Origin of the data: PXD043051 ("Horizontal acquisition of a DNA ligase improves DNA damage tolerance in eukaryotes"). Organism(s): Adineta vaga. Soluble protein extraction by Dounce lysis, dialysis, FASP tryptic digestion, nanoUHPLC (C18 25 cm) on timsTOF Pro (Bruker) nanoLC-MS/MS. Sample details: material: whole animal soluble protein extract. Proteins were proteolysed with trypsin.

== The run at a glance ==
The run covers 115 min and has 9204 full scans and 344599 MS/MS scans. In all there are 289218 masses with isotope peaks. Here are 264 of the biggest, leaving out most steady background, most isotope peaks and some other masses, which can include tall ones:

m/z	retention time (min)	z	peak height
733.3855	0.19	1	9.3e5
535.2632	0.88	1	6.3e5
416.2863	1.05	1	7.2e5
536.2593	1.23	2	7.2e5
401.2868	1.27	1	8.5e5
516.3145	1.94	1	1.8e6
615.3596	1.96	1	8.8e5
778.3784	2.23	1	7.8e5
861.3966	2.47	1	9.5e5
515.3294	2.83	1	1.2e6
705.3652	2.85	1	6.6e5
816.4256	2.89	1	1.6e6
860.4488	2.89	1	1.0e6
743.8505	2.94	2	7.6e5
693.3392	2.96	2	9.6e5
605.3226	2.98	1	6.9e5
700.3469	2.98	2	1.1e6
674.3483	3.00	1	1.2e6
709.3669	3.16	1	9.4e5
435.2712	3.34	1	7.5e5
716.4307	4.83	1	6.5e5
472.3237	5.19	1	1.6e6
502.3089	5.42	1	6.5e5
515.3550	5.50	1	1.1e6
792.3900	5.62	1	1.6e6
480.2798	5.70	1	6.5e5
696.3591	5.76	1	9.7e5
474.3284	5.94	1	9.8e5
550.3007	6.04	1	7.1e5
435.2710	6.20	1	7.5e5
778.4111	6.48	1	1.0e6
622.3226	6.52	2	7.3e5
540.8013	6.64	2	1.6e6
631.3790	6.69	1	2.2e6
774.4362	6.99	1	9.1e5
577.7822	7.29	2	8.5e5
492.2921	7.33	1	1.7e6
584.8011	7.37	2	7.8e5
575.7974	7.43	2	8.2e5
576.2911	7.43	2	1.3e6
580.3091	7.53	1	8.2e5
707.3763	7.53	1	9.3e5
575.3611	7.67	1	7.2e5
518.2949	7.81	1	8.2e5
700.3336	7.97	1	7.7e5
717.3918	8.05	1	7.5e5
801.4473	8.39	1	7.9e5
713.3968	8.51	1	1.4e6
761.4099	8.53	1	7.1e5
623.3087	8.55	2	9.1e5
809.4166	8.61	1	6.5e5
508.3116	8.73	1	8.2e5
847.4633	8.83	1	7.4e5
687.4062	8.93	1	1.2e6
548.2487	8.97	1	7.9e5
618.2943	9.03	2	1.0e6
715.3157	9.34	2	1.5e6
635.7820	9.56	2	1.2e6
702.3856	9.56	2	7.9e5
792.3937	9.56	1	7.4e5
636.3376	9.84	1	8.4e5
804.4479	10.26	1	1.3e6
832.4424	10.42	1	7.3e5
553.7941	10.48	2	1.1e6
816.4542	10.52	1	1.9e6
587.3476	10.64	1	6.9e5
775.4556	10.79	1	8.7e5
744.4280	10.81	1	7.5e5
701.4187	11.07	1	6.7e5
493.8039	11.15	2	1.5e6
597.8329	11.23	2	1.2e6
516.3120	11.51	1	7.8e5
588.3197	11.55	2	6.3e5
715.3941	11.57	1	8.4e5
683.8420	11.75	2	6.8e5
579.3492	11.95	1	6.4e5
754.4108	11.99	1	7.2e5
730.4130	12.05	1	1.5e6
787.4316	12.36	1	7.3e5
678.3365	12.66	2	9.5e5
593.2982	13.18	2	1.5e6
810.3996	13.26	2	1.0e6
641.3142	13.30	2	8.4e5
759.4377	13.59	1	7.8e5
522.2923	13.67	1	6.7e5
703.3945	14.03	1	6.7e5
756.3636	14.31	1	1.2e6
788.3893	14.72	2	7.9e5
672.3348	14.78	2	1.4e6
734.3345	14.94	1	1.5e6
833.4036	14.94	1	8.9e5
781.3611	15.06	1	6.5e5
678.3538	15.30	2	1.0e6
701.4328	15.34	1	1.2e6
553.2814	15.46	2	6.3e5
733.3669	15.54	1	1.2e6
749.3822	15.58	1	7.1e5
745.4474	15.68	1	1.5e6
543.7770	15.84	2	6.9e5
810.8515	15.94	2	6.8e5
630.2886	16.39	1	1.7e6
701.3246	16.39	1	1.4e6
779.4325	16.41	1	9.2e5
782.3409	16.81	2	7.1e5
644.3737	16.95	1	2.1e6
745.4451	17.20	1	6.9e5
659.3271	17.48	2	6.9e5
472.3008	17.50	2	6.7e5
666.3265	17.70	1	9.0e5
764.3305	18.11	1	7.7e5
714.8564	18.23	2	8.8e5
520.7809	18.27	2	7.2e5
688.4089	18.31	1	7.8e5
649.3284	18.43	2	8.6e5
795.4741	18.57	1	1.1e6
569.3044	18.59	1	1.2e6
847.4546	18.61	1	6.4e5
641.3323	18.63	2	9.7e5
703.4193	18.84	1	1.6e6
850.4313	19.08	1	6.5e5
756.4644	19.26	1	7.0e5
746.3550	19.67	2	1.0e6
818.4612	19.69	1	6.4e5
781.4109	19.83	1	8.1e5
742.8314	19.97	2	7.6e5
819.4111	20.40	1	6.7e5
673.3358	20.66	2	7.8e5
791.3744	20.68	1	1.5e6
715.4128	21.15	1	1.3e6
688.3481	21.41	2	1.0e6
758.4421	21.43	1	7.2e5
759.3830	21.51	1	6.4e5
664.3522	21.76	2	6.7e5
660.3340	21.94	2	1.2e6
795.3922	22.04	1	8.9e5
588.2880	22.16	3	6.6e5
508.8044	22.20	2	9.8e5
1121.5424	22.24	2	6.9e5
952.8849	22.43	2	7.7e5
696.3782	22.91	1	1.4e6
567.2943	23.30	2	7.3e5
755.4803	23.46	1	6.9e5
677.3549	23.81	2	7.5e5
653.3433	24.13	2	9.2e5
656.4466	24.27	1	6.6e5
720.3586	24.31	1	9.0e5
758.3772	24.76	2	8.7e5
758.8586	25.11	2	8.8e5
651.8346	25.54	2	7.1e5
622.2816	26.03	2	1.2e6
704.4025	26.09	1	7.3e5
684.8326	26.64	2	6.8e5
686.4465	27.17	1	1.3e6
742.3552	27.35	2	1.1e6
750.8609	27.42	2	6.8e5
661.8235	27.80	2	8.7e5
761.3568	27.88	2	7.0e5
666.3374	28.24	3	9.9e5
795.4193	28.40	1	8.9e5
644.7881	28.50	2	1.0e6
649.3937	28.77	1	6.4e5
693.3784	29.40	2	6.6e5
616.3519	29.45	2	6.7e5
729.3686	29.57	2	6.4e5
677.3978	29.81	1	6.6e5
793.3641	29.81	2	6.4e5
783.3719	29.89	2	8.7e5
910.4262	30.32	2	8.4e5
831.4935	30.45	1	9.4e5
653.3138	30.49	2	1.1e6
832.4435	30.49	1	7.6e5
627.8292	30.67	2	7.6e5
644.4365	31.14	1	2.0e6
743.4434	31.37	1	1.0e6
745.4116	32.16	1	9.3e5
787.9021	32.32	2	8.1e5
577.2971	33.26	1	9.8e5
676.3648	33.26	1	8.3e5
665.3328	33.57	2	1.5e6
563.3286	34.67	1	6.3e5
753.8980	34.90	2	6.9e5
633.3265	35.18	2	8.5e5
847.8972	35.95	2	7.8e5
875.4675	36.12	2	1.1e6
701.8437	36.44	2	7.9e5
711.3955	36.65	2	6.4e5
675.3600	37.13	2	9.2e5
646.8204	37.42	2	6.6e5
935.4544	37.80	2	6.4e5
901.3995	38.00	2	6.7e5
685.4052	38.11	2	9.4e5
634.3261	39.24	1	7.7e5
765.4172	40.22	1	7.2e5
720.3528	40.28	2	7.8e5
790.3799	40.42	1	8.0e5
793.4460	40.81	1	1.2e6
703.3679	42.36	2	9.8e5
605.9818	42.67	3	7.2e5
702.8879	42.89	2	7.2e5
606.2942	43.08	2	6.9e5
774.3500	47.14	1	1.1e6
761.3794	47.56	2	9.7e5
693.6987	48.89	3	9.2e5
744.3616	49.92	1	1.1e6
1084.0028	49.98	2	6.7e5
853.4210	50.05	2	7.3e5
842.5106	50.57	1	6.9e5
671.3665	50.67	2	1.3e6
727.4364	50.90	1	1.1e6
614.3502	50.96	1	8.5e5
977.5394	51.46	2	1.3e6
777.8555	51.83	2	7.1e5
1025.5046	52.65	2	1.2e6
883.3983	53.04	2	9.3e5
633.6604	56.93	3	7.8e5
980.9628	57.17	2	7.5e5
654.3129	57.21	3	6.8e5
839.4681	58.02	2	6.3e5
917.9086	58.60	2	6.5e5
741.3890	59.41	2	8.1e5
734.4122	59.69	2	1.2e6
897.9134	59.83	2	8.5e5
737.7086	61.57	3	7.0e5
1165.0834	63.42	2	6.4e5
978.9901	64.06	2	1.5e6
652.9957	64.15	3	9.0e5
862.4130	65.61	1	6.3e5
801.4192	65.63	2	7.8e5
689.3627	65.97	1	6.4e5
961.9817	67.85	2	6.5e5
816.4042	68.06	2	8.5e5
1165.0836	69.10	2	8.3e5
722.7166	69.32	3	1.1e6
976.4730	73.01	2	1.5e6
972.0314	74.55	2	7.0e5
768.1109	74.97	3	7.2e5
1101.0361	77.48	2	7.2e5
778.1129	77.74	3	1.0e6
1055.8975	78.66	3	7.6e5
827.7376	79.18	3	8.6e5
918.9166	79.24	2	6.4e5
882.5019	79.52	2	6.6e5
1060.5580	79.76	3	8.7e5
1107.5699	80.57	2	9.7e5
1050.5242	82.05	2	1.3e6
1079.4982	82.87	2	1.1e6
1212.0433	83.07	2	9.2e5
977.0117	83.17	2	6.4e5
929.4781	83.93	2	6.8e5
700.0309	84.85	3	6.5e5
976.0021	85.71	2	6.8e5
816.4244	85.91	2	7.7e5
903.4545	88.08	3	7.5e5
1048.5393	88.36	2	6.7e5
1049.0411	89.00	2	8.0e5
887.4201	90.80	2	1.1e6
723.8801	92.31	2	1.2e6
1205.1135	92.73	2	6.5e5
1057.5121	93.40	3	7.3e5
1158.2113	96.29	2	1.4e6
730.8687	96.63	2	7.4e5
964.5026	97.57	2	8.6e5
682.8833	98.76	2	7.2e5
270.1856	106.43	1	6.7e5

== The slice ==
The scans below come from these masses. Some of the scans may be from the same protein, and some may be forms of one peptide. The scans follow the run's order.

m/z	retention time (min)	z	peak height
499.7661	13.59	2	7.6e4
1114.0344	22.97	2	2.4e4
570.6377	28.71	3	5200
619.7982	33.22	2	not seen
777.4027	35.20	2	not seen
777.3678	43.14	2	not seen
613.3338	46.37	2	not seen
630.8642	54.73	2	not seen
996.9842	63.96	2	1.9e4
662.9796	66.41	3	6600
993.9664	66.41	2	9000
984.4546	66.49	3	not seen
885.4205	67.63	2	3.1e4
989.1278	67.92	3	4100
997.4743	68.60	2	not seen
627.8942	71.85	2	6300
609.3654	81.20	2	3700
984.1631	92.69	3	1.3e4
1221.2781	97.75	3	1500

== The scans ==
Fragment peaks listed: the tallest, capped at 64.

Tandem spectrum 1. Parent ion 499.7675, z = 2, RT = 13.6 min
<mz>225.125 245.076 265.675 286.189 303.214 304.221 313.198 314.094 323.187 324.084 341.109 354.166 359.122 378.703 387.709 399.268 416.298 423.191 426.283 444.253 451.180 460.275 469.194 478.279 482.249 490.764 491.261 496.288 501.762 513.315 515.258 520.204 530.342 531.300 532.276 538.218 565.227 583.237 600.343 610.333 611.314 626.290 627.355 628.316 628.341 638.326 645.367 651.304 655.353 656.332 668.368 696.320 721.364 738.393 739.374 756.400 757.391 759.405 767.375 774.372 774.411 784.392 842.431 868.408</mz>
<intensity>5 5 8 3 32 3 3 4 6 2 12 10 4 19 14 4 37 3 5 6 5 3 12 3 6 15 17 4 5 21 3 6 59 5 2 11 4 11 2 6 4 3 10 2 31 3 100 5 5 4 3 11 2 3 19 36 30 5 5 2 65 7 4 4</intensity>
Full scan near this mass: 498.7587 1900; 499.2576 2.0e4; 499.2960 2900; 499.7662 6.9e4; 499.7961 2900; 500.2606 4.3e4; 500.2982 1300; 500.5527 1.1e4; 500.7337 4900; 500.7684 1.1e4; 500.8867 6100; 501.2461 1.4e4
Top candidate: (pyro)-QIENDIRK
Est. probability: 55%
Also possible: (pyro)-QIEDNIRK [25%]; other [20%]
The peaks leave doubt about the order of one residue pair.
Protein: Uncharacterized protein (XAT740_LOCUS31201, A0A815GVR8, Adineta ricciae), if the peptide is right
Explained peaks under the best match:
- 303.214: y2
- 416.298: y3
- 645.367: y5
- 323.187: y5²⁺
- 774.411: y6
- 387.709: y6²⁺
- 444.253: y7²⁺
- 225.125: b2
- 354.166: b3
- 583.237: b5
- 696.320: b6
- 286.189: y2-NH3
- 399.268: y3-NH3
- 513.315: y4-H2O
- 627.355: y5-H2O
- 628.341: y5-NH3
- 756.400: y6-H2O
- 757.391: y6-NH3
- 378.703: y6-H2O²⁺
- 451.180: b4-NH3
- 565.227: b5-H2O
- 490.764: p-H2O²⁺
- 341.109: END-H2O internal
- 359.122: END internal
- 491.261: p-H2O²⁺ M+1

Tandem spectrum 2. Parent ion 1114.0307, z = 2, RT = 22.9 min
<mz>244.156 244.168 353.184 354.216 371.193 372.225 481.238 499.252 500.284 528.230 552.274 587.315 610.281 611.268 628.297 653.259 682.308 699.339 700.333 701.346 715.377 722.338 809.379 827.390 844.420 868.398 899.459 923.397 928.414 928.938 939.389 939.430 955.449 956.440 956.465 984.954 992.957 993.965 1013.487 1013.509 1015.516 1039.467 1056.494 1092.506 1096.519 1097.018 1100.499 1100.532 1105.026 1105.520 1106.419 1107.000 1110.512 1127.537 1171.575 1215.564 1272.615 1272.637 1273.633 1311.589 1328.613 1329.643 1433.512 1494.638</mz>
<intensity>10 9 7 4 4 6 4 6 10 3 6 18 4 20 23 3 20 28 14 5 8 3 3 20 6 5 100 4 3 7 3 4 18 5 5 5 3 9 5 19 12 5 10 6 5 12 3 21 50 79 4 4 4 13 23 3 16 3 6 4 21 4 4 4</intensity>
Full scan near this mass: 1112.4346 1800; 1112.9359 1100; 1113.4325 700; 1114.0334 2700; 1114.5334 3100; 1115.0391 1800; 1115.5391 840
Top candidate: unassigned

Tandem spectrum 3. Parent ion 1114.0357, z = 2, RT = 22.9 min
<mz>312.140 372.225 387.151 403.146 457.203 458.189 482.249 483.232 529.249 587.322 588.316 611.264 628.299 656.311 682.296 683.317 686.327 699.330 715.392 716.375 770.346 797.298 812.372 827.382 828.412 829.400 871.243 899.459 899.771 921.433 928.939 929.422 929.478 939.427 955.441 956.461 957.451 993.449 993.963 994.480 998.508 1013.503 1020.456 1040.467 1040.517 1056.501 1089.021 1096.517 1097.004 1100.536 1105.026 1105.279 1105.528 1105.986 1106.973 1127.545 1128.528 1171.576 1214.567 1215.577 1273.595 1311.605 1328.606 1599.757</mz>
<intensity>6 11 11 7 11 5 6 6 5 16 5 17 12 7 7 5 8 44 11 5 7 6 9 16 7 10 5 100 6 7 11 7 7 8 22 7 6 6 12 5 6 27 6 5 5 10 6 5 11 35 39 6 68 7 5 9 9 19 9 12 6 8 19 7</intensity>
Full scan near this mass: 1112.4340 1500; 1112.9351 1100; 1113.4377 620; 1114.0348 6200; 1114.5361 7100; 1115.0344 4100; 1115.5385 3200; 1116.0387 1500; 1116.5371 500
Top candidate: QIEQEAQQTASNP(ox)SQAQQPK
Est. probability: 25%
Also possible: QIEQEAQQTASNPSQAQQP(ox)K [25%]; other [50%]
The site of the modification is ambiguous.
Protein: NECAP PHear domain-containing protein (EDS130_LOCUS9940, A0A813ZUP0, Adineta ricciae), if the peptide is right
Explained peaks under the best match:
- 372.225: y3
- 899.459: y8
- 1013.503: y9
- 1100.536: y10
- 1171.576: y11
- 1599.757: y15
- 928.939: y17²⁺
- 993.449: y18²⁺
- 628.299: b5
- 699.330: b6
- 827.382: b7
- 955.441: b8
- 1056.501: b9
- 1127.545: b10
- 1214.567: b11
- 1328.606: b12
- 611.264: b5-NH3
- 682.296: b6-NH3
- 1311.605: b12-NH3
- 1105.026: p-H2O²⁺
- 1105.528: p-NH3²⁺
- 387.151: EQE internal
- 457.203: QEAQ internal
- 458.189: EQEA internal
- 1215.577: b11 M+1

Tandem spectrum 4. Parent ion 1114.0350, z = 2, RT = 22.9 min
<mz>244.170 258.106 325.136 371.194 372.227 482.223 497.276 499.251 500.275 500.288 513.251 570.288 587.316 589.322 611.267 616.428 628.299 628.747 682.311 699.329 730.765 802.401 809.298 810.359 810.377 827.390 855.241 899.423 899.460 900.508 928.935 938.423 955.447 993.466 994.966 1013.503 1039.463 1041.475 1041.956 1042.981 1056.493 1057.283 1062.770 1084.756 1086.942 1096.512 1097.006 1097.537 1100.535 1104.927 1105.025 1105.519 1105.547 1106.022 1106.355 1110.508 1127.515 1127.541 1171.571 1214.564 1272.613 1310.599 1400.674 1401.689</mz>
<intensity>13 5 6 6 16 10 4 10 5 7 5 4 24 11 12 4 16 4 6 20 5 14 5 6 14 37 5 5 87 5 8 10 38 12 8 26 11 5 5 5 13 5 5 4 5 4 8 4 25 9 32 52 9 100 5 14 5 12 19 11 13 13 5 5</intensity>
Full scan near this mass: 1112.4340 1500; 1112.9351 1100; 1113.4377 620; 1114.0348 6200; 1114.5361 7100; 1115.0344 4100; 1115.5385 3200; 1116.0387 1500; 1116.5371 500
Top candidate: unknown

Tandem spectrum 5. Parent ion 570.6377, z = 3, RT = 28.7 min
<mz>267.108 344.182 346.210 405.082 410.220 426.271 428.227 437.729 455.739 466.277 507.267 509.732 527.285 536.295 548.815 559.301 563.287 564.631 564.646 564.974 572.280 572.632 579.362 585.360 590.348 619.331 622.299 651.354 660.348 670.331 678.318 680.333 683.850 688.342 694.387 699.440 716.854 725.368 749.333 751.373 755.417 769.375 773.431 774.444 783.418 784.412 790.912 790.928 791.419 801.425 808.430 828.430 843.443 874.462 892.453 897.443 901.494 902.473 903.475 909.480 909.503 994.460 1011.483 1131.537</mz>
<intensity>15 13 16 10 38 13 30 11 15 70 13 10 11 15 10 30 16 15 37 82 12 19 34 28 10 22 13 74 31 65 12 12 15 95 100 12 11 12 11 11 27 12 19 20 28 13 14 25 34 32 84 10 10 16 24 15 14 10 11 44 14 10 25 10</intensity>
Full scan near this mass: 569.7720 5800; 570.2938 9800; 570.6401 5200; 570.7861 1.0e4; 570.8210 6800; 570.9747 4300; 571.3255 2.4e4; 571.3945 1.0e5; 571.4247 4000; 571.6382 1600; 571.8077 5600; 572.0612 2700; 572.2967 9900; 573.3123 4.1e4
Top candidate: EAARPYITND(me)VYKR
Est. probability: 30%
Also possible: EAARPYITNDVYK(me)R [25%]; EAARPYITNDVYKR(me) [5%]; other [40%]
The site of the modification is ambiguous.
Protein: Asparagine synthetase [glutamine-hydrolyzing] (BJG266_LOCUS23066, A0A814RH48, Adineta steineri), if the peptide is right
Explained peaks under the best match:
- 466.277: y3
- 694.387: y5
- 808.430: y6
- 909.480: y7
- 755.417: y12²⁺
- 790.928: y13²⁺
- 428.227: b4
- 688.342: b6
- 801.425: b7
- 902.473: b8
- 892.453: y7-NH3
- 507.267: b5-H2O
- 670.331: b6-H2O
- 783.418: b7-H2O
- 660.348: a6
- 773.431: a7
- 564.631: p-H2O³⁺
- 903.475: b8 M+1

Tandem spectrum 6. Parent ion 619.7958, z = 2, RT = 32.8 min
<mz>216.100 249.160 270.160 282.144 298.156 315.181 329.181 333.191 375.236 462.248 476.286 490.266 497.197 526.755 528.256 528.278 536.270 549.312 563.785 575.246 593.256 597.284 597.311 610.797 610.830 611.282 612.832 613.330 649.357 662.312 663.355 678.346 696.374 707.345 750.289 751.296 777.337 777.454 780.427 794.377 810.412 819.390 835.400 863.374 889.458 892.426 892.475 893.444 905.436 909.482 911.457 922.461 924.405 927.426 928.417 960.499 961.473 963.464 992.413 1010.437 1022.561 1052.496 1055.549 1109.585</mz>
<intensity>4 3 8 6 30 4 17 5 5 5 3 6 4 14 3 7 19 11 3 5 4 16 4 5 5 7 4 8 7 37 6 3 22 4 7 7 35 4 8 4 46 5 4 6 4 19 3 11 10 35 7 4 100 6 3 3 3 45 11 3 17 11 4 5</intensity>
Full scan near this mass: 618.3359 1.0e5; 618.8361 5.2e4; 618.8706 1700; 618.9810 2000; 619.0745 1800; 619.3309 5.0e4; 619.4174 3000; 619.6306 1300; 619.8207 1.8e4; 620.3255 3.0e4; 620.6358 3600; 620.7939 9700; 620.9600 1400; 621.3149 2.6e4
Top candidate: WKFDGDDTVR
Est. probability: 99%
Protein: non-specific serine/threonine protein kinase (EDS130_LOCUS2144, A0A814A5K6, Adineta ricciae)
Explained peaks:
- 375.236: y3
- 490.266: y4
- 662.312: y6
- 777.337: y7
- 924.405: y8
- 1052.496: y9
- 526.755: y9²⁺
- 315.181: b2
- 462.248: b3
- 298.156: b2-NH3
- 611.282: p-NH3²⁺

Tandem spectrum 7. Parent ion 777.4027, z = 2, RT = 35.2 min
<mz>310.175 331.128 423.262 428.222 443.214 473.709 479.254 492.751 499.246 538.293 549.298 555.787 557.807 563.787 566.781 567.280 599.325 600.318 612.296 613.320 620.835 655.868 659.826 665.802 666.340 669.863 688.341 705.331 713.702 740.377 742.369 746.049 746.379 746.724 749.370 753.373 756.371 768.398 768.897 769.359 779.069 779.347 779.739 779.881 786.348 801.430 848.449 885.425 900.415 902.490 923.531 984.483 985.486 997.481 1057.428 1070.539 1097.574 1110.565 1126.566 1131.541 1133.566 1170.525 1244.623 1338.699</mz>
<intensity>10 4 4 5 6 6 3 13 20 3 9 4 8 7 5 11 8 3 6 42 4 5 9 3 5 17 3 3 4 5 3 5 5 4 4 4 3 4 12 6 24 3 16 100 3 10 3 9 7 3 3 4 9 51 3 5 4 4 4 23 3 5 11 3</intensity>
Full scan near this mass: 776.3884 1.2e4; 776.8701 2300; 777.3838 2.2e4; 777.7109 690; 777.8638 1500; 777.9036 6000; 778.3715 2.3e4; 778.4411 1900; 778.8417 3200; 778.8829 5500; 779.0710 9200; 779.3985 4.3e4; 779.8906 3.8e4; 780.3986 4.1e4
Top candidate: no reliable match

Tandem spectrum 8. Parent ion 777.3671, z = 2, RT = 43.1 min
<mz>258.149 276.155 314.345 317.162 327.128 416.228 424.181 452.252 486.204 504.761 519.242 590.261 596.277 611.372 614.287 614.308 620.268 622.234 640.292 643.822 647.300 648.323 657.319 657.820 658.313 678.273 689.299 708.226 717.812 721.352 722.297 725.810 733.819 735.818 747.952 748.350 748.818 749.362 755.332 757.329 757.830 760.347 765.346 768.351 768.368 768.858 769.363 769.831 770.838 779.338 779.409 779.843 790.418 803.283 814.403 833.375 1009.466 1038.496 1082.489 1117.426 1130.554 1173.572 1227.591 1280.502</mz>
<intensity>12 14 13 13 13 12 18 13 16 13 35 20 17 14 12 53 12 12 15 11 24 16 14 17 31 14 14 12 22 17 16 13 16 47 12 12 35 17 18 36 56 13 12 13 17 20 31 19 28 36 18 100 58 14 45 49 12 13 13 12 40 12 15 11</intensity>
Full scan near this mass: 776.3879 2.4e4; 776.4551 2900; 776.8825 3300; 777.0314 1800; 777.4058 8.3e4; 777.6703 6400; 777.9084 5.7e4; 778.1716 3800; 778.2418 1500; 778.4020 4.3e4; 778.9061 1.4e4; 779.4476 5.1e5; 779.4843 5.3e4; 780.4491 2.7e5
Top candidate: GPDGPPSLWQNEEK
Est. probability: 90%
Protein: Asparagine synthetase [glutamine-hydrolyzing] (BJG266_LOCUS23066, A0A814RH48, Adineta steineri)
Explained peaks:
- 276.155: y2
- 519.242: y4
- 647.300: y5
- 833.375: y6
- 1130.554: y9
- 1227.591: y10
- 614.308: y10²⁺
- 327.128: b4
- 424.181: b5
- 721.352: b8
- 258.149: y2-H2O
- 590.261: b7-H2O
- 768.368: p-H2O²⁺
- 768.858: p-NH3²⁺
- 769.363: p-NH3²⁺ M+1

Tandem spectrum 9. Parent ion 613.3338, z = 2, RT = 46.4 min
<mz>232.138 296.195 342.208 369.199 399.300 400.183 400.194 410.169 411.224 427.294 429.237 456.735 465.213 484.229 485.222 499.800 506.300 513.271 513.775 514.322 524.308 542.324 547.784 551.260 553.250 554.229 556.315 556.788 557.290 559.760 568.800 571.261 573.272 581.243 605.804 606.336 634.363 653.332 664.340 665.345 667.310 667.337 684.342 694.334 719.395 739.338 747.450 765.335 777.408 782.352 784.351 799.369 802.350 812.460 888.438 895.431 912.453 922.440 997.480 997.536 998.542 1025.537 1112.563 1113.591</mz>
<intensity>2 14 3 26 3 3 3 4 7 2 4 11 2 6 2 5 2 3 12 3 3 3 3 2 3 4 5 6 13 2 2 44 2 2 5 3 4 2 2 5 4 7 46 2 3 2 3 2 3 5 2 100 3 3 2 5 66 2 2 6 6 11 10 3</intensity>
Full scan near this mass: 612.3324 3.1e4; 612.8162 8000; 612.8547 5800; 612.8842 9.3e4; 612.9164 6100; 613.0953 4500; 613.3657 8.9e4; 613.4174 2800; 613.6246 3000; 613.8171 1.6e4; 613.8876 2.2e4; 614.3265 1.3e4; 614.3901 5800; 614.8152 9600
Top candidate: LSIIDLSDHGR
Est. probability: 99%
Protein: Asparagine synthetase [glutamine-hydrolyzing] (BJG266_LOCUS23066, A0A814RH48, Adineta steineri)
Explained peaks:
- 232.138: y2
- 369.199: y3
- 484.229: y4
- 571.261: y5
- 684.342: y6
- 799.369: y7
- 400.183: y7²⁺
- 912.453: y8
- 456.735: y8²⁺
- 1025.537: y9
- 513.271: y9²⁺
- 1112.563: y10
- 556.788: y10²⁺
- 427.294: b4
- 542.324: b5
- 553.250: y5-H2O
- 554.229: y5-NH3
- 667.310: y6-NH3
- 782.352: y7-NH3
- 895.431: y8-NH3
- 547.784: y10-H2O²⁺
- 296.195: b3-H2O
- 524.308: b5-H2O
- 514.322: a5
- 429.237: SIID internal

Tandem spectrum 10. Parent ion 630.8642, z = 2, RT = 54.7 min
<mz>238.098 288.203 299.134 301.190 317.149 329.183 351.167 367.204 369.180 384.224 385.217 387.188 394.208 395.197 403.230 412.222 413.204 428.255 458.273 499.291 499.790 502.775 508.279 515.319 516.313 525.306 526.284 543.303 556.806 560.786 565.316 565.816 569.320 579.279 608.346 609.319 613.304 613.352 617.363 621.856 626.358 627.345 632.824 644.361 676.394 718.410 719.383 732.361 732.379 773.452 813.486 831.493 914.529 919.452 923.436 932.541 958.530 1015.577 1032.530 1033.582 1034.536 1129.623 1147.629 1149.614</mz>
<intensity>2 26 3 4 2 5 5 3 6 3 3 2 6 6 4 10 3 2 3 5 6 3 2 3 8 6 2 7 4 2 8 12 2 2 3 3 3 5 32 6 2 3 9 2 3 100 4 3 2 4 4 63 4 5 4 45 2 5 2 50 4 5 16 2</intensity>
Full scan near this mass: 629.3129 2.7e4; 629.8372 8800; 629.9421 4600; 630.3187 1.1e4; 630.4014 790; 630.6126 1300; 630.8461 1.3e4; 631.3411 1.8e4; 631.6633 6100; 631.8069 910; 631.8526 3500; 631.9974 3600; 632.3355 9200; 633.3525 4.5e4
Top candidate: INTTITTLDLR
Est. probability: 99%
Protein: Uncharacterized protein (QVE165_LOCUS14913, A0A814GT03, Adineta steineri)
Explained peaks:
- 288.203: y2
- 403.230: y3
- 516.313: y4
- 617.363: y5
- 718.410: y6
- 831.493: y7
- 932.541: y8
- 1033.582: y9
- 1147.629: y10
- 329.183: b3
- 644.361: b6
- 385.217: y3-H2O
- 499.291: y4-NH3
- 813.486: y7-H2O
- 914.529: y8-H2O
- 1015.577: y9-H2O
- 1129.623: y10-H2O
- 565.316: y10-H2O²⁺
- 412.222: b4-H2O
- 413.204: b4-NH3
- 525.306: b5-H2O
- 526.284: b5-NH3
- 301.190: a3
- 621.856: p-H2O²⁺

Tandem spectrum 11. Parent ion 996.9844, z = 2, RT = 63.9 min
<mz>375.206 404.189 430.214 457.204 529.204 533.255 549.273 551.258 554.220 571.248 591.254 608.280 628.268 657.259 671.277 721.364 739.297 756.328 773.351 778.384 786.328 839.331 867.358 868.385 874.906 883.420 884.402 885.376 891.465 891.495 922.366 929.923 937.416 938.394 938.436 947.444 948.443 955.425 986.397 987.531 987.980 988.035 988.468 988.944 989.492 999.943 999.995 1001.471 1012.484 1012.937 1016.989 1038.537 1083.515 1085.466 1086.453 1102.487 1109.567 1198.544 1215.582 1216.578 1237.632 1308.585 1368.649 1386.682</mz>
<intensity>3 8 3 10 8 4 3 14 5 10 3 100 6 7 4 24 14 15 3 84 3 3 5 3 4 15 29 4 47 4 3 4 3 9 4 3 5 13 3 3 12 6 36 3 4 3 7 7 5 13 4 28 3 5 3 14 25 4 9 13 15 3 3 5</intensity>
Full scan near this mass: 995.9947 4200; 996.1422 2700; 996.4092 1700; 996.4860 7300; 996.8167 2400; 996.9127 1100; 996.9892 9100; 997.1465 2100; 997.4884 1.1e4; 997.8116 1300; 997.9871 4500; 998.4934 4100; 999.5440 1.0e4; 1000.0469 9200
Top candidate: VQNDNGQQAFLGIGFNDR
Est. probability: 99%
Protein: NECAP PHear domain-containing protein (EDS130_LOCUS9940, A0A813ZUP0, Adineta ricciae)
Explained peaks:
- 404.189: y3
- 551.258: y4
- 608.280: y5
- 721.364: y6
- 778.384: y7
- 891.465: y8
- 1038.537: y9
- 1109.567: y10
- 1237.632: y11
- 883.420: y16²⁺
- 947.444: y17²⁺
- 457.204: b4
- 571.248: b5
- 628.268: b6
- 756.328: b7
- 955.425: b9
- 1102.487: b10
- 1215.582: b11
- 591.254: y5-NH3
- 874.906: y16-NH3²⁺
- 938.436: y17-H2O²⁺
- 554.220: b5-NH3
- 739.297: b7-NH3
- 867.358: b8-NH3
- 937.416: b9-H2O
- 938.394: b9-NH3
- 1085.466: b10-NH3
- 1198.544: b11-NH3
- 1368.649: b13-NH3
- 987.980: p-H2O²⁺
- 988.468: p-NH3²⁺
- 375.206: GIGF internal
- 1216.578: b11 M+1

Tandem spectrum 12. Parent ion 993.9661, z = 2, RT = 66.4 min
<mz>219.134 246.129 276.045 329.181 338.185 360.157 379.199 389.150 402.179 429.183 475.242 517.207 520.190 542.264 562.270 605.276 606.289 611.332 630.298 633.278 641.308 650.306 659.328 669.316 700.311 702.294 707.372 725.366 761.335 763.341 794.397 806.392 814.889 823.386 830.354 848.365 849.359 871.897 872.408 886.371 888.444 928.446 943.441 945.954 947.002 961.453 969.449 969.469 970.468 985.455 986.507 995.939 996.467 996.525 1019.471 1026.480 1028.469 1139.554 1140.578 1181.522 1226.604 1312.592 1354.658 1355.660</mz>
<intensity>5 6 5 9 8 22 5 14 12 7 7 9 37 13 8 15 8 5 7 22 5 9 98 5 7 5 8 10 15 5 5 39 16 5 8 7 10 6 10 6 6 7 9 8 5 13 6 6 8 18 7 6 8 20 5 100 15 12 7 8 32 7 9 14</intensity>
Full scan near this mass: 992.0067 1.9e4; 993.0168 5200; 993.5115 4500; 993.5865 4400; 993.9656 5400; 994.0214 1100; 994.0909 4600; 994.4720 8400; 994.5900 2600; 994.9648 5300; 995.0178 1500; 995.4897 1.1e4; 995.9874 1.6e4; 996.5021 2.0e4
Top candidate: MLDC(cam)IQSIGYFPSHYR
Est. probability: 99%
Protein: Asparagine synthetase [glutamine-hydrolyzing] (BJG266_LOCUS23066, A0A814RH48, Adineta steineri)
Explained peaks:
- 338.185: y2
- 475.242: y3
- 562.270: y4
- 659.328: y5
- 806.392: y6
- 969.449: y7
- 1026.480: y8
- 1139.554: y9
- 1226.604: y10
- 1354.658: y11
- 871.897: y14²⁺
- 928.446: y15²⁺
- 360.157: b3
- 520.190: b4
- 633.278: b5
- 761.335: b6
- 848.365: b7
- 961.453: b8
- 1181.522: b10
- 641.308: y5-H2O
- 669.316: y11-NH3²⁺
- 725.366: y12-H2O²⁺
- 830.354: b7-H2O
- 943.441: b8-H2O
- 605.276: a5
- 985.455: p-NH3²⁺
- 329.181: IQS internal
- 389.150: LDC(cam) internal
- 402.179: C(cam)IQ internal
- 517.207: DC(cam)IQ internal
- 1355.660: y11 M+1

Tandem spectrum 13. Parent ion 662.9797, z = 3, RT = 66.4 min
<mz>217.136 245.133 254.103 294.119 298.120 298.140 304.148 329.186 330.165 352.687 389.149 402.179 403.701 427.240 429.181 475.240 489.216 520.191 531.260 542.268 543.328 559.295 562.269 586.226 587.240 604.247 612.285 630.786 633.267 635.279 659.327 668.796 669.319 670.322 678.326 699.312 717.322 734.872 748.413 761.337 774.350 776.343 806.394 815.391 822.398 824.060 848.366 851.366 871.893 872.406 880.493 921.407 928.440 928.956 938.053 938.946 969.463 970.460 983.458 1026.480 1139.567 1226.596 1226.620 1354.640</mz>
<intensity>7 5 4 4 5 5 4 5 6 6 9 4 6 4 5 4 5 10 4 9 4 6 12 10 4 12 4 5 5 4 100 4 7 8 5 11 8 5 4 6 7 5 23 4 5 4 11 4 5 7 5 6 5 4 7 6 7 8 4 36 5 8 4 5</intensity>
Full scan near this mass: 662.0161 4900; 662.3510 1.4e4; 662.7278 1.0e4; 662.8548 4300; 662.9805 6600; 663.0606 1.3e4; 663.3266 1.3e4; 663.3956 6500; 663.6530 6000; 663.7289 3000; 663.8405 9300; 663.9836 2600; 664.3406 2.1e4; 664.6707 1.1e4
Same neutral mass as scan 12, in a different charge state and at about the same time. Shared peaks include scan 12's y6, y7, y8, y9, y10, y11, y14²⁺ and y15²⁺.
Top candidate: MLDC(cam)IQSIGYFPSHYR
Est. probability: 99%
Protein: Asparagine synthetase [glutamine-hydrolyzing] (BJG266_LOCUS23066, A0A814RH48, Adineta steineri)
Explained peaks:
- 475.240: y3
- 562.269: y4
- 659.327: y5
- 330.165: y5²⁺
- 806.394: y6
- 403.701: y6²⁺
- 969.463: y7
- 1026.480: y8
- 1139.567: y9
- 1226.596: y10
- 1354.640: y11
- 871.893: y14²⁺
- 928.440: y15²⁺
- 245.133: b2
- 520.191: b4
- 633.267: b5
- 761.337: b6
- 848.366: b7
- 669.319: y11-NH3²⁺
- 217.136: a2
- 389.149: LDC(cam) internal
- 402.179: C(cam)IQ internal
- 489.216: C(cam)IQS internal
- 970.460: y7 M+1

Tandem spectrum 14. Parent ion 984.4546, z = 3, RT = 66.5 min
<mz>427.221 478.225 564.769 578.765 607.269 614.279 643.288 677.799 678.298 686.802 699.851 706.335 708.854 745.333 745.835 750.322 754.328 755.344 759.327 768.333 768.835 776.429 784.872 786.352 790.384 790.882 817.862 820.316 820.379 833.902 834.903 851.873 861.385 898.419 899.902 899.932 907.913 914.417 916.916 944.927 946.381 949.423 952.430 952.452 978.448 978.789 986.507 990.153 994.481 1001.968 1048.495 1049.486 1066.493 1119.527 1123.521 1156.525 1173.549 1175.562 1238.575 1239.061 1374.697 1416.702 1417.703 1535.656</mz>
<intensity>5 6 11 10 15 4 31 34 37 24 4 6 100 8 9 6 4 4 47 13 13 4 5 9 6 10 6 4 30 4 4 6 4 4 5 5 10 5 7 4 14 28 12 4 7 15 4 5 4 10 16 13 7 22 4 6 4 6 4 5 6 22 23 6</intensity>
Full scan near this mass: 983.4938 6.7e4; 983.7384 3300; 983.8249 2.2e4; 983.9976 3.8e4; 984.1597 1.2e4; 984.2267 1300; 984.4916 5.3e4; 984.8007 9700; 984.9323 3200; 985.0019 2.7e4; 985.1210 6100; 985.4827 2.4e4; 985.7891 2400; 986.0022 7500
Top candidate: NTGAHFATC(cam)PVESYPSIAVENVEDSTR
Est. probability: 90%
Protein: NECAP PHear domain-containing protein (EDS130_LOCUS9940, A0A813ZUP0, Adineta ricciae)
Explained peaks:
- 478.225: y4
- 607.269: y5
- 706.335: y6
- 820.379: y7
- 949.423: y8
- 1048.495: y9
- 1119.527: y10
- 1416.702: y13
- 708.854: y13²⁺
- 790.384: y14²⁺
- 833.902: y15²⁺
- 898.419: y16²⁺
- 1156.525: b11
- 578.765: b11²⁺
- 643.288: b12²⁺
- 686.802: b13²⁺
- 1535.656: b14
- 768.333: b14²⁺
- 916.916: b17²⁺
- 952.430: b18²⁺
- 1001.968: b19²⁺
- 1066.493: b20²⁺
- 1123.521: b21²⁺
- 699.851: y13-H2O²⁺
- 677.799: b13-H2O²⁺
- 678.298: b13-NH3²⁺
- 759.327: b14-H2O²⁺
- 851.873: b16-NH3²⁺
- 907.913: b17-H2O²⁺
- 978.448: p-H2O³⁺
- 978.789: p-NH3³⁺
- 768.835: b14²⁺ M+1
- 790.882: y14²⁺ M+1
- 1417.703: y13 M+1

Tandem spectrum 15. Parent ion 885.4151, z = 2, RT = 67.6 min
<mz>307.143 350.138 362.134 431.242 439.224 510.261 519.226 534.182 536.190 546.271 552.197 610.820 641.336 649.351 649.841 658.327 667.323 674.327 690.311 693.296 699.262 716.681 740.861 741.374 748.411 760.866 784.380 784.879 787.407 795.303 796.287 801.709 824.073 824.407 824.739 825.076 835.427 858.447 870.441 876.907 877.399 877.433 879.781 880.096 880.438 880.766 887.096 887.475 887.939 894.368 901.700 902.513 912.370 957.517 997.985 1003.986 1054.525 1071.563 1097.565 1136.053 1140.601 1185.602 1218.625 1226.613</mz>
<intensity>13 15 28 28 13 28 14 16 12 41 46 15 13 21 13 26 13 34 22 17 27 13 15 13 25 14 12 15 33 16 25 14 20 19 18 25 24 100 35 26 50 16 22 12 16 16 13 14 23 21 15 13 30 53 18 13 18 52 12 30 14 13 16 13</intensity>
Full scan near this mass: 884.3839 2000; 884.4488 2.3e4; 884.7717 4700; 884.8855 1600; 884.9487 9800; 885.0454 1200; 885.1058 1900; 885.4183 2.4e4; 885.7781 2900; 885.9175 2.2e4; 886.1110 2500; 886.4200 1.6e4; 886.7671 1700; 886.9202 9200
Top candidate: SDSFDFNVALQDHFK
Est. probability: 99%
Protein: NECAP PHear domain-containing protein (EDS130_LOCUS9940, A0A813ZUP0, Adineta ricciae)
Explained peaks:
- 431.242: y3
- 546.271: y4
- 674.327: y5
- 787.407: y6
- 858.447: y7
- 957.517: y8
- 1071.563: y9
- 1218.625: y10
- 667.323: y11²⁺
- 740.861: y12²⁺
- 784.380: y13²⁺
- 552.197: b5
- 699.262: b6
- 912.370: b8
- 1054.525: y9-NH3
- 658.327: y11-H2O²⁺
- 534.182: b5-H2O
- 795.303: b7-H2O
- 796.287: b7-NH3
- 894.368: b8-H2O
- 876.907: p-NH3²⁺
- 784.879: y13²⁺ M+1

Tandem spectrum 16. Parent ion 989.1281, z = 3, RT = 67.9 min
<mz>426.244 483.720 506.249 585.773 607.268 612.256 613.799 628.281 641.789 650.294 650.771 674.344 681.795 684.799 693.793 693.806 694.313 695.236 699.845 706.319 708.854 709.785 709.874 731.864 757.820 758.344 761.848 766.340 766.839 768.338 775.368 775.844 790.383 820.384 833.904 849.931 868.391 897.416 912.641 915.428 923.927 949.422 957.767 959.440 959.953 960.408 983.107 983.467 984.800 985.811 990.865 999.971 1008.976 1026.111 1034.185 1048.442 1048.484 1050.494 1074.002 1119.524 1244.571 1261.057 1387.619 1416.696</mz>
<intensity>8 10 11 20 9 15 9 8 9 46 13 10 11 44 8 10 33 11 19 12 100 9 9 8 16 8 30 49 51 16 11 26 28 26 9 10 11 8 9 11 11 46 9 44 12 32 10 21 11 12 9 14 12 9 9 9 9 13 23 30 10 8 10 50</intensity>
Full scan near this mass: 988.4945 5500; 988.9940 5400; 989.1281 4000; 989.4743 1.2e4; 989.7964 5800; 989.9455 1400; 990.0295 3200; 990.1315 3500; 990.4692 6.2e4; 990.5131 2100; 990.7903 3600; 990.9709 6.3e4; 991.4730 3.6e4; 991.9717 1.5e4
Top candidate: NTGAHFATC(cam)PVE(me)SYPSIAVENVEDSTR
Est. probability: 35%
Also possible: other [65%]
Protein: NECAP PHear domain-containing protein (EDS130_LOCUS9940, A0A813ZUP0, Adineta ricciae), if the peptide is right
Explained peaks:
- 607.268: y5
- 820.384: y7
- 949.422: y8
- 1048.484: y9
- 1119.524: y10
- 1416.696: y13
- 708.854: y13²⁺
- 790.383: y14²⁺
- 833.904: y15²⁺
- 628.281: b6
- 960.408: b9
- 650.294: b12²⁺
- 693.806: b13²⁺
- 923.927: b17²⁺
- 959.440: b18²⁺
- 1008.976: b19²⁺
- 1244.571: b23²⁺
- 699.845: y13-H2O²⁺
- 641.789: b12-NH3²⁺
- 684.799: b13-H2O²⁺
- 766.340: b14-H2O²⁺
- 766.839: b14-NH3²⁺
- 915.428: b17-NH3²⁺
- 999.971: b19-H2O²⁺
- 1387.619: b26-NH3²⁺
- 983.107: p-H2O³⁺
- 983.467: p-NH3³⁺

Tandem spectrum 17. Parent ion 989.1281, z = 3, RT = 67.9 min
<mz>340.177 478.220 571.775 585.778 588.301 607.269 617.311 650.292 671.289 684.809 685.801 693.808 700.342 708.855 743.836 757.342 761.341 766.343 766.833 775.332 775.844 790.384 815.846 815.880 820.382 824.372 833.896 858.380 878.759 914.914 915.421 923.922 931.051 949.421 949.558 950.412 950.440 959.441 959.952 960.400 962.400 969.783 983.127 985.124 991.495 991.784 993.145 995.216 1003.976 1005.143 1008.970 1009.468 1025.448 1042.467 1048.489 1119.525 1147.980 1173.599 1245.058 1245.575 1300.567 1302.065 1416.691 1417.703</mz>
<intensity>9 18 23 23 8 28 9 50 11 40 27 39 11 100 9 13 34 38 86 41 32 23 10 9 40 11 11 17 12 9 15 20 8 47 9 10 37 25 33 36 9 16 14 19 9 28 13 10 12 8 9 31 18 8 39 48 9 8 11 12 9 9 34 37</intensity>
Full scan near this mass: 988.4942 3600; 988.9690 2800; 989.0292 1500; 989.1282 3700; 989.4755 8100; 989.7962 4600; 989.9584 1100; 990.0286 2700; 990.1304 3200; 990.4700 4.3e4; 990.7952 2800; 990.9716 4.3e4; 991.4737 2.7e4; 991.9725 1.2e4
Top candidate: NTGAHFATC(pam)PVESYPSIAVENVEDSTR
Est. probability: 30%
Also possible: other [70%]
Protein: NECAP PHear domain-containing protein (EDS130_LOCUS9940, A0A813ZUP0, Adineta ricciae), if the peptide is right
Explained peaks:
- 478.220: y4
- 607.269: y5
- 820.382: y7
- 949.421: y8
- 1048.489: y9
- 1119.525: y10
- 1416.691: y13
- 708.855: y13²⁺
- 790.384: y14²⁺
- 833.896: y15²⁺
- 585.778: b11²⁺
- 650.292: b12²⁺
- 693.808: b13²⁺
- 775.332: b14²⁺
- 923.922: b17²⁺
- 959.441: b18²⁺
- 1008.970: b19²⁺
- 700.342: y13-NH3²⁺
- 684.809: b13-H2O²⁺
- 766.343: b14-H2O²⁺
- 766.833: b14-NH3²⁺
- 858.380: b16-H2O²⁺
- 914.914: b17-H2O²⁺
- 915.421: b17-NH3²⁺
- 950.440: b18-H2O²⁺
- 983.127: p-H2O³⁺
- 1417.703: y13 M+1

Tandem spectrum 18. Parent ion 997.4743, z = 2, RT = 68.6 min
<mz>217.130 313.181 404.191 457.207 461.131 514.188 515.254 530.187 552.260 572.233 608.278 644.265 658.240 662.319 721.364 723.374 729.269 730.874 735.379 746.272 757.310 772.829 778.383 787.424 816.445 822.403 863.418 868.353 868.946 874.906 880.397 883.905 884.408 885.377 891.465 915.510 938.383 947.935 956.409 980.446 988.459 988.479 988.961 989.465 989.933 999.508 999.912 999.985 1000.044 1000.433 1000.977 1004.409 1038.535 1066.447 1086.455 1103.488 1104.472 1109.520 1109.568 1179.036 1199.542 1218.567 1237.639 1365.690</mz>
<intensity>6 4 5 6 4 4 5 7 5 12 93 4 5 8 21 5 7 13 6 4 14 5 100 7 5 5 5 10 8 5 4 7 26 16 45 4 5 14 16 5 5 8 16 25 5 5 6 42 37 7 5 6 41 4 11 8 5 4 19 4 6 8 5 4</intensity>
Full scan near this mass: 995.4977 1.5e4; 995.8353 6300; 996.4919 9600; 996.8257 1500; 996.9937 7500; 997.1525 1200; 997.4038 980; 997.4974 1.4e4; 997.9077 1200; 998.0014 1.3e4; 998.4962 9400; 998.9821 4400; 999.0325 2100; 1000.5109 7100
Relative to scan 11, the neutral mass is about 0.98 Da heavier. Recurring here: that scan's y3, y5, y6, y7, y8, y9, y10 and y11. Moved by the same mass, divided by the ion's charge: scan 11's b5 to 572.233, b7 to 757.310, b9 to 956.409, b10 to 1103.488, y16²⁺ to 883.905.
Top candidate: VQNDN(deam)GQQAFLGIGFNDR
Est. probability: 95%
Protein: NECAP PHear domain-containing protein (EDS130_LOCUS9940, A0A813ZUP0, Adineta ricciae)
Explained peaks:
- 404.191: y3
- 608.278: y5
- 721.364: y6
- 778.383: y7
- 891.465: y8
- 1038.535: y9
- 1109.568: y10
- 1237.639: y11
- 1365.690: y12
- 883.905: y16²⁺
- 947.935: y17²⁺
- 457.207: b4
- 572.233: b5
- 757.310: b7
- 885.377: b8
- 956.409: b9
- 1103.488: b10
- 874.906: y16-H2O²⁺
- 868.353: b8-NH3
- 938.383: b9-H2O
- 1086.455: b10-NH3
- 1199.542: b11-NH3
- 988.459: p-H2O²⁺
- 988.961: p-NH3²⁺
- 989.465: p-NH3²⁺ M+1

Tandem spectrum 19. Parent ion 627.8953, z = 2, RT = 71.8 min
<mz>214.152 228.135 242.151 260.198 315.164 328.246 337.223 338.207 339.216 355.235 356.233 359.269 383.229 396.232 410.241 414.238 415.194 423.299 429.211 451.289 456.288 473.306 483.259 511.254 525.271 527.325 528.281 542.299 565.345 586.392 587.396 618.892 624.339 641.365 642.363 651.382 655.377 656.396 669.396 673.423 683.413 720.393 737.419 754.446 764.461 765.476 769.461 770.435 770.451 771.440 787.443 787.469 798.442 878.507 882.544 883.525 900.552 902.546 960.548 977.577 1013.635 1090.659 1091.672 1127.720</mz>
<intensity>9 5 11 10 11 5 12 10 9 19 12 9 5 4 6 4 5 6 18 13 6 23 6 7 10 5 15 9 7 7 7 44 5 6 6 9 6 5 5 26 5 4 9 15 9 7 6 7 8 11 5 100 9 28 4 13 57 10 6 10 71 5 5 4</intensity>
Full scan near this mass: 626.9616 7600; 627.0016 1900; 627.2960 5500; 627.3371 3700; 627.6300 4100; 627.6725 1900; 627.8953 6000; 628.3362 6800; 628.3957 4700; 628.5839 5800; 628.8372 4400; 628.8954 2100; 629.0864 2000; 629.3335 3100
Top candidate: QLLLNSLNVLK
Est. probability: 99%
Protein: Asparagine synthetase [glutamine-hydrolyzing] (BJG266_LOCUS23066, A0A814RH48, Adineta steineri)
Explained peaks:
- 260.198: y2
- 359.269: y3
- 473.306: y4
- 586.392: y5
- 673.423: y6
- 787.469: y7
- 900.552: y8
- 1013.635: y9
- 242.151: b2
- 355.235: b3
- 669.396: b6
- 456.288: y4-NH3
- 656.396: y6-NH3
- 769.461: y7-H2O
- 770.435: y7-NH3
- 882.544: y8-H2O
- 883.525: y8-NH3
- 337.223: b3-H2O
- 338.207: b3-NH3
- 451.289: b4-NH3
- 565.345: b5-NH3
- 651.382: b6-H2O
- 764.461: b7-H2O
- 878.507: b8-H2O
- 977.577: b9-H2O
- 1090.659: b10-H2O
- 214.152: a2
- 618.892: p-H2O²⁺
- 228.135: LN internal
- 414.238: SLNV internal
- 429.211: NSLN internal

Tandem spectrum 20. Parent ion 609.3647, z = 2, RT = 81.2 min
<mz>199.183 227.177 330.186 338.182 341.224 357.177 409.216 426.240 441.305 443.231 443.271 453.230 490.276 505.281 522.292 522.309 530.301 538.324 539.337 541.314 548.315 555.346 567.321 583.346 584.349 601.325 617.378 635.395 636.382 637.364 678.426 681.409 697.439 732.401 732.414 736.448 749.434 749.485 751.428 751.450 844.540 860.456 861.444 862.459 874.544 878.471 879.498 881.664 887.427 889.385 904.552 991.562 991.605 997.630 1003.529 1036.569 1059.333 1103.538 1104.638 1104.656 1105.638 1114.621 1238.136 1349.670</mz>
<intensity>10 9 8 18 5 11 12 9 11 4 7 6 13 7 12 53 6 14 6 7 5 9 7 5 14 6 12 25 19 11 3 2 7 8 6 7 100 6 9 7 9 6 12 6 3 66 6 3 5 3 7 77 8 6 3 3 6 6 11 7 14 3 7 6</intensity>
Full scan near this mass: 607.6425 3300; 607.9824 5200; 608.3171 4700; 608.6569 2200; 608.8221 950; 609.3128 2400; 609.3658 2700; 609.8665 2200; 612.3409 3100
Top candidate: LLLENLLAYR
Est. probability: 99%
Protein: Uncharacterized protein (EDS130_LOCUS4792, A0A813SU15, Adineta ricciae)
Explained peaks:
- 338.182: y2
- 409.216: y3
- 522.309: y4
- 635.395: y5
- 749.434: y6
- 878.471: y7
- 991.562: y8
- 1104.638: y9
- 227.177: b2
- 583.346: b5
- 505.281: y4-NH3
- 732.401: y6-NH3
- 860.456: y7-H2O
- 861.444: y7-NH3
- 678.426: b6-H2O
- 199.183: a2
- 357.177: LEN internal
- 1105.638: y9 M+1

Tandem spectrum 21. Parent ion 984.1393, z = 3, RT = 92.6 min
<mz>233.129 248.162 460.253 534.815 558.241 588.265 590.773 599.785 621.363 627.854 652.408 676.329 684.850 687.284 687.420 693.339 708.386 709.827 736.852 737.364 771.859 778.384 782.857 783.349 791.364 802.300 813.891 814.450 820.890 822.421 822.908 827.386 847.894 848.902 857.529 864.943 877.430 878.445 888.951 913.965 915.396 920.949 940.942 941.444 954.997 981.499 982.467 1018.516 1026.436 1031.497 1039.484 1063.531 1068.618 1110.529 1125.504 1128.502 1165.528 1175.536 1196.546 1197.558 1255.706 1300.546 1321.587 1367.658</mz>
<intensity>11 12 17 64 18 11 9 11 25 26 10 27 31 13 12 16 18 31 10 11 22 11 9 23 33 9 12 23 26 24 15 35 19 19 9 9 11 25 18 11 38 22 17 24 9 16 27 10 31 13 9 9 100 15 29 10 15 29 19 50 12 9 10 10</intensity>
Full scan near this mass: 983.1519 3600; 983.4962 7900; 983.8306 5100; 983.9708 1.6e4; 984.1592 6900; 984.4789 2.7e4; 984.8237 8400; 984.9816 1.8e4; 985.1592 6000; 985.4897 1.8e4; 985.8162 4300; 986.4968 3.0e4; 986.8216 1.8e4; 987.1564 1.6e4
Top candidate: AEDEIEDIQQEIQVLSQC(cam)NSPYITK
Est. probability: 99%
Protein: non-specific serine/threonine protein kinase (EDS130_LOCUS2144, A0A814A5K6, Adineta ricciae)
Explained peaks:
- 248.162: y2
- 621.363: y5
- 708.386: y6
- 822.421: y7
- 982.467: y8
- 1110.529: y9
- 1197.558: y10
- 1018.516: y17²⁺
- 558.241: b5
- 687.284: b6
- 802.300: b7
- 915.396: b8
- 1300.546: b11
- 590.773: y10-NH3²⁺
- 1026.436: b9-NH3
Probable co-eluting peptide: HWFENIYGQPLSIGIAVDQC(cam)YDIGR (3+, m/z 984.47): y4 460.253, y6 783.349, b6 827.386, y9 1125.504, b9 1175.536

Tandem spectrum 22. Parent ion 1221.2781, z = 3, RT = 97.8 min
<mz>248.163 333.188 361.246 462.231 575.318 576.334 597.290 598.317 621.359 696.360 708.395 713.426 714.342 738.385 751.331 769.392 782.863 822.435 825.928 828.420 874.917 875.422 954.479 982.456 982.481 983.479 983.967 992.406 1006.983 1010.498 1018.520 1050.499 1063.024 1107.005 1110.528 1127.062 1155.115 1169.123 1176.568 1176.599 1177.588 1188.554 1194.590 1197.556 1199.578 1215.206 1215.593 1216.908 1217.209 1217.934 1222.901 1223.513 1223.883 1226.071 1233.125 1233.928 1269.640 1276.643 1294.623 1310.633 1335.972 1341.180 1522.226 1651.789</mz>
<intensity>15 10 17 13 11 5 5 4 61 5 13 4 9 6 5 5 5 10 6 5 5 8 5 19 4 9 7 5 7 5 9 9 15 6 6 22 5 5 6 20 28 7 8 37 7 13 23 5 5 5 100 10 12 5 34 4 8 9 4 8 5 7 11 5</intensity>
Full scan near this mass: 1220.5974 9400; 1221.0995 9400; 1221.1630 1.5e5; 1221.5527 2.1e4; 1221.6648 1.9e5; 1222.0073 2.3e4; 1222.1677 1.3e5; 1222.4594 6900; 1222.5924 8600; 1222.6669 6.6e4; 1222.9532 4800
Relative to scan 21, the neutral mass is about 711.42 Da heavier. Recurring here: that scan's y2, y5, y6, y7, y8, y9, y10 and y17²⁺. Shifted by that mass: that scan's b5 to 1269.640 (b11 here).
Top candidate: IIDLEKAEDEIEDIQQEIQVLSQC(cam)NSPYITK
Est. probability: 99%
Protein: non-specific serine/threonine protein kinase (EDS130_LOCUS2144, A0A814A5K6, Adineta ricciae)
Explained peaks:
- 248.163: y2
- 361.246: y3
- 621.359: y5
- 708.395: y6
- 822.435: y7
- 982.456: y8
- 1110.528: y9
- 1197.556: y10
- 1310.633: y11
- 769.392: y13²⁺
- 825.928: y14²⁺
- 954.479: y16²⁺
- 1018.520: y17²⁺
- 1269.640: b11
- 1063.024: b18²⁺
- 1127.062: b19²⁺
- 1176.599: b20²⁺
- 1233.125: b21²⁺
- 1276.643: b22²⁺
- 696.360: y12-H2O²⁺
- 1188.554: y20-NH3²⁺
- 1651.789: y28-H2O²⁺
- 1010.498: b9-NH3
- 1215.593: p-NH3³⁺

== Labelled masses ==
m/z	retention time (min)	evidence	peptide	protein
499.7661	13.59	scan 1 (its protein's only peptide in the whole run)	(pyro)-QIENDIRK (uncertain)	Uncharacterized protein (A0A815GVR8), if the peptide is right (rests on one peptide)
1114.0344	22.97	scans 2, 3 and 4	QIEQEAQQTASNP(ox)SQAQQPK (only a guess)	NECAP PHear domain-containing protein (A0A813ZUP0), if the peptide is right
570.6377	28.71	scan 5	EAARPYITND(me)VYKR (only a guess)	Asparagine synthetase [glutamine-hydrolyzing] (A0A814RH48), if the peptide is right
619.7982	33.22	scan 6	WKFDGDDTVR	non-specific serine/threonine protein kinase (A0A814A5K6)
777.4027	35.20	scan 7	unknown	-
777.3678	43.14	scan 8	GPDGPPSLWQNEEK	Asparagine synthetase [glutamine-hydrolyzing] (A0A814RH48)
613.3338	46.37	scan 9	LSIIDLSDHGR	Asparagine synthetase [glutamine-hydrolyzing] (A0A814RH48)
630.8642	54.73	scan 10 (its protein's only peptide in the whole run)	INTTITTLDLR	Uncharacterized protein (A0A814GT03) (rests on one peptide)
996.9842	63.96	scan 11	VQNDNGQQAFLGIGFNDR	NECAP PHear domain-containing protein (A0A813ZUP0)
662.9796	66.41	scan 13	MLDC(cam)IQSIGYFPSHYR	Asparagine synthetase [glutamine-hydrolyzing] (A0A814RH48)
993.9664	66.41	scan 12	MLDC(cam)IQSIGYFPSHYR	Asparagine synthetase [glutamine-hydrolyzing] (A0A814RH48)
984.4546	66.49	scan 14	NTGAHFATC(cam)PVESYPSIAVENVEDSTR	NECAP PHear domain-containing protein (A0A813ZUP0)
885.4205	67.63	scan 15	SDSFDFNVALQDHFK	NECAP PHear domain-containing protein (A0A813ZUP0)
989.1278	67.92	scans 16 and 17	NTGAHFATC(cam)PVE(me)SYPSIAVENVEDSTR (only a guess)	NECAP PHear domain-containing protein (A0A813ZUP0), if the peptide is right
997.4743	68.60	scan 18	VQNDN(deam)GQQAFLGIGFNDR	NECAP PHear domain-containing protein (A0A813ZUP0)
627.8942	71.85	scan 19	QLLLNSLNVLK	Asparagine synthetase [glutamine-hydrolyzing] (A0A814RH48)
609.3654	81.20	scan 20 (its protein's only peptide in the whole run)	LLLENLLAYR	Uncharacterized protein (A0A813SU15) (rests on one peptide)
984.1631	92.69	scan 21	AEDEIEDIQQEIQVLSQC(cam)NSPYITK	non-specific serine/threonine protein kinase (A0A814A5K6)
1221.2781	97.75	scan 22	IIDLEKAEDEIEDIQQEIQVLSQC(cam)NSPYITK	non-specific serine/threonine protein kinase (A0A814A5K6)

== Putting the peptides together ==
- Scans 6, 21 and 22: 3 peptides of non-specific serine/threonine protein kinase (EDS130_LOCUS2144, A0A814A5K6, Adineta ricciae). These scans cover residues 50-80 and 317-326 of its 451 residues.
- Scans 8, 9, 12, 13 and 19: 4 peptides of Asparagine synthetase [glutamine-hydrolyzing] (BJG266_LOCUS23066, A0A814RH48, Adineta steineri). These scans cover residues 52-62, 65-78, 87-97 and 468-483 of its 705 residues. Scan 5 may belong here too.
- Scans 11, 14, 15 and 18: 3 peptides of NECAP PHear domain-containing protein (EDS130_LOCUS9940, A0A813ZUP0, Adineta ricciae). These scans cover residues 67-93 and 99-131 of its 259 residues. Scans 3, 16 and 17 may belong here too.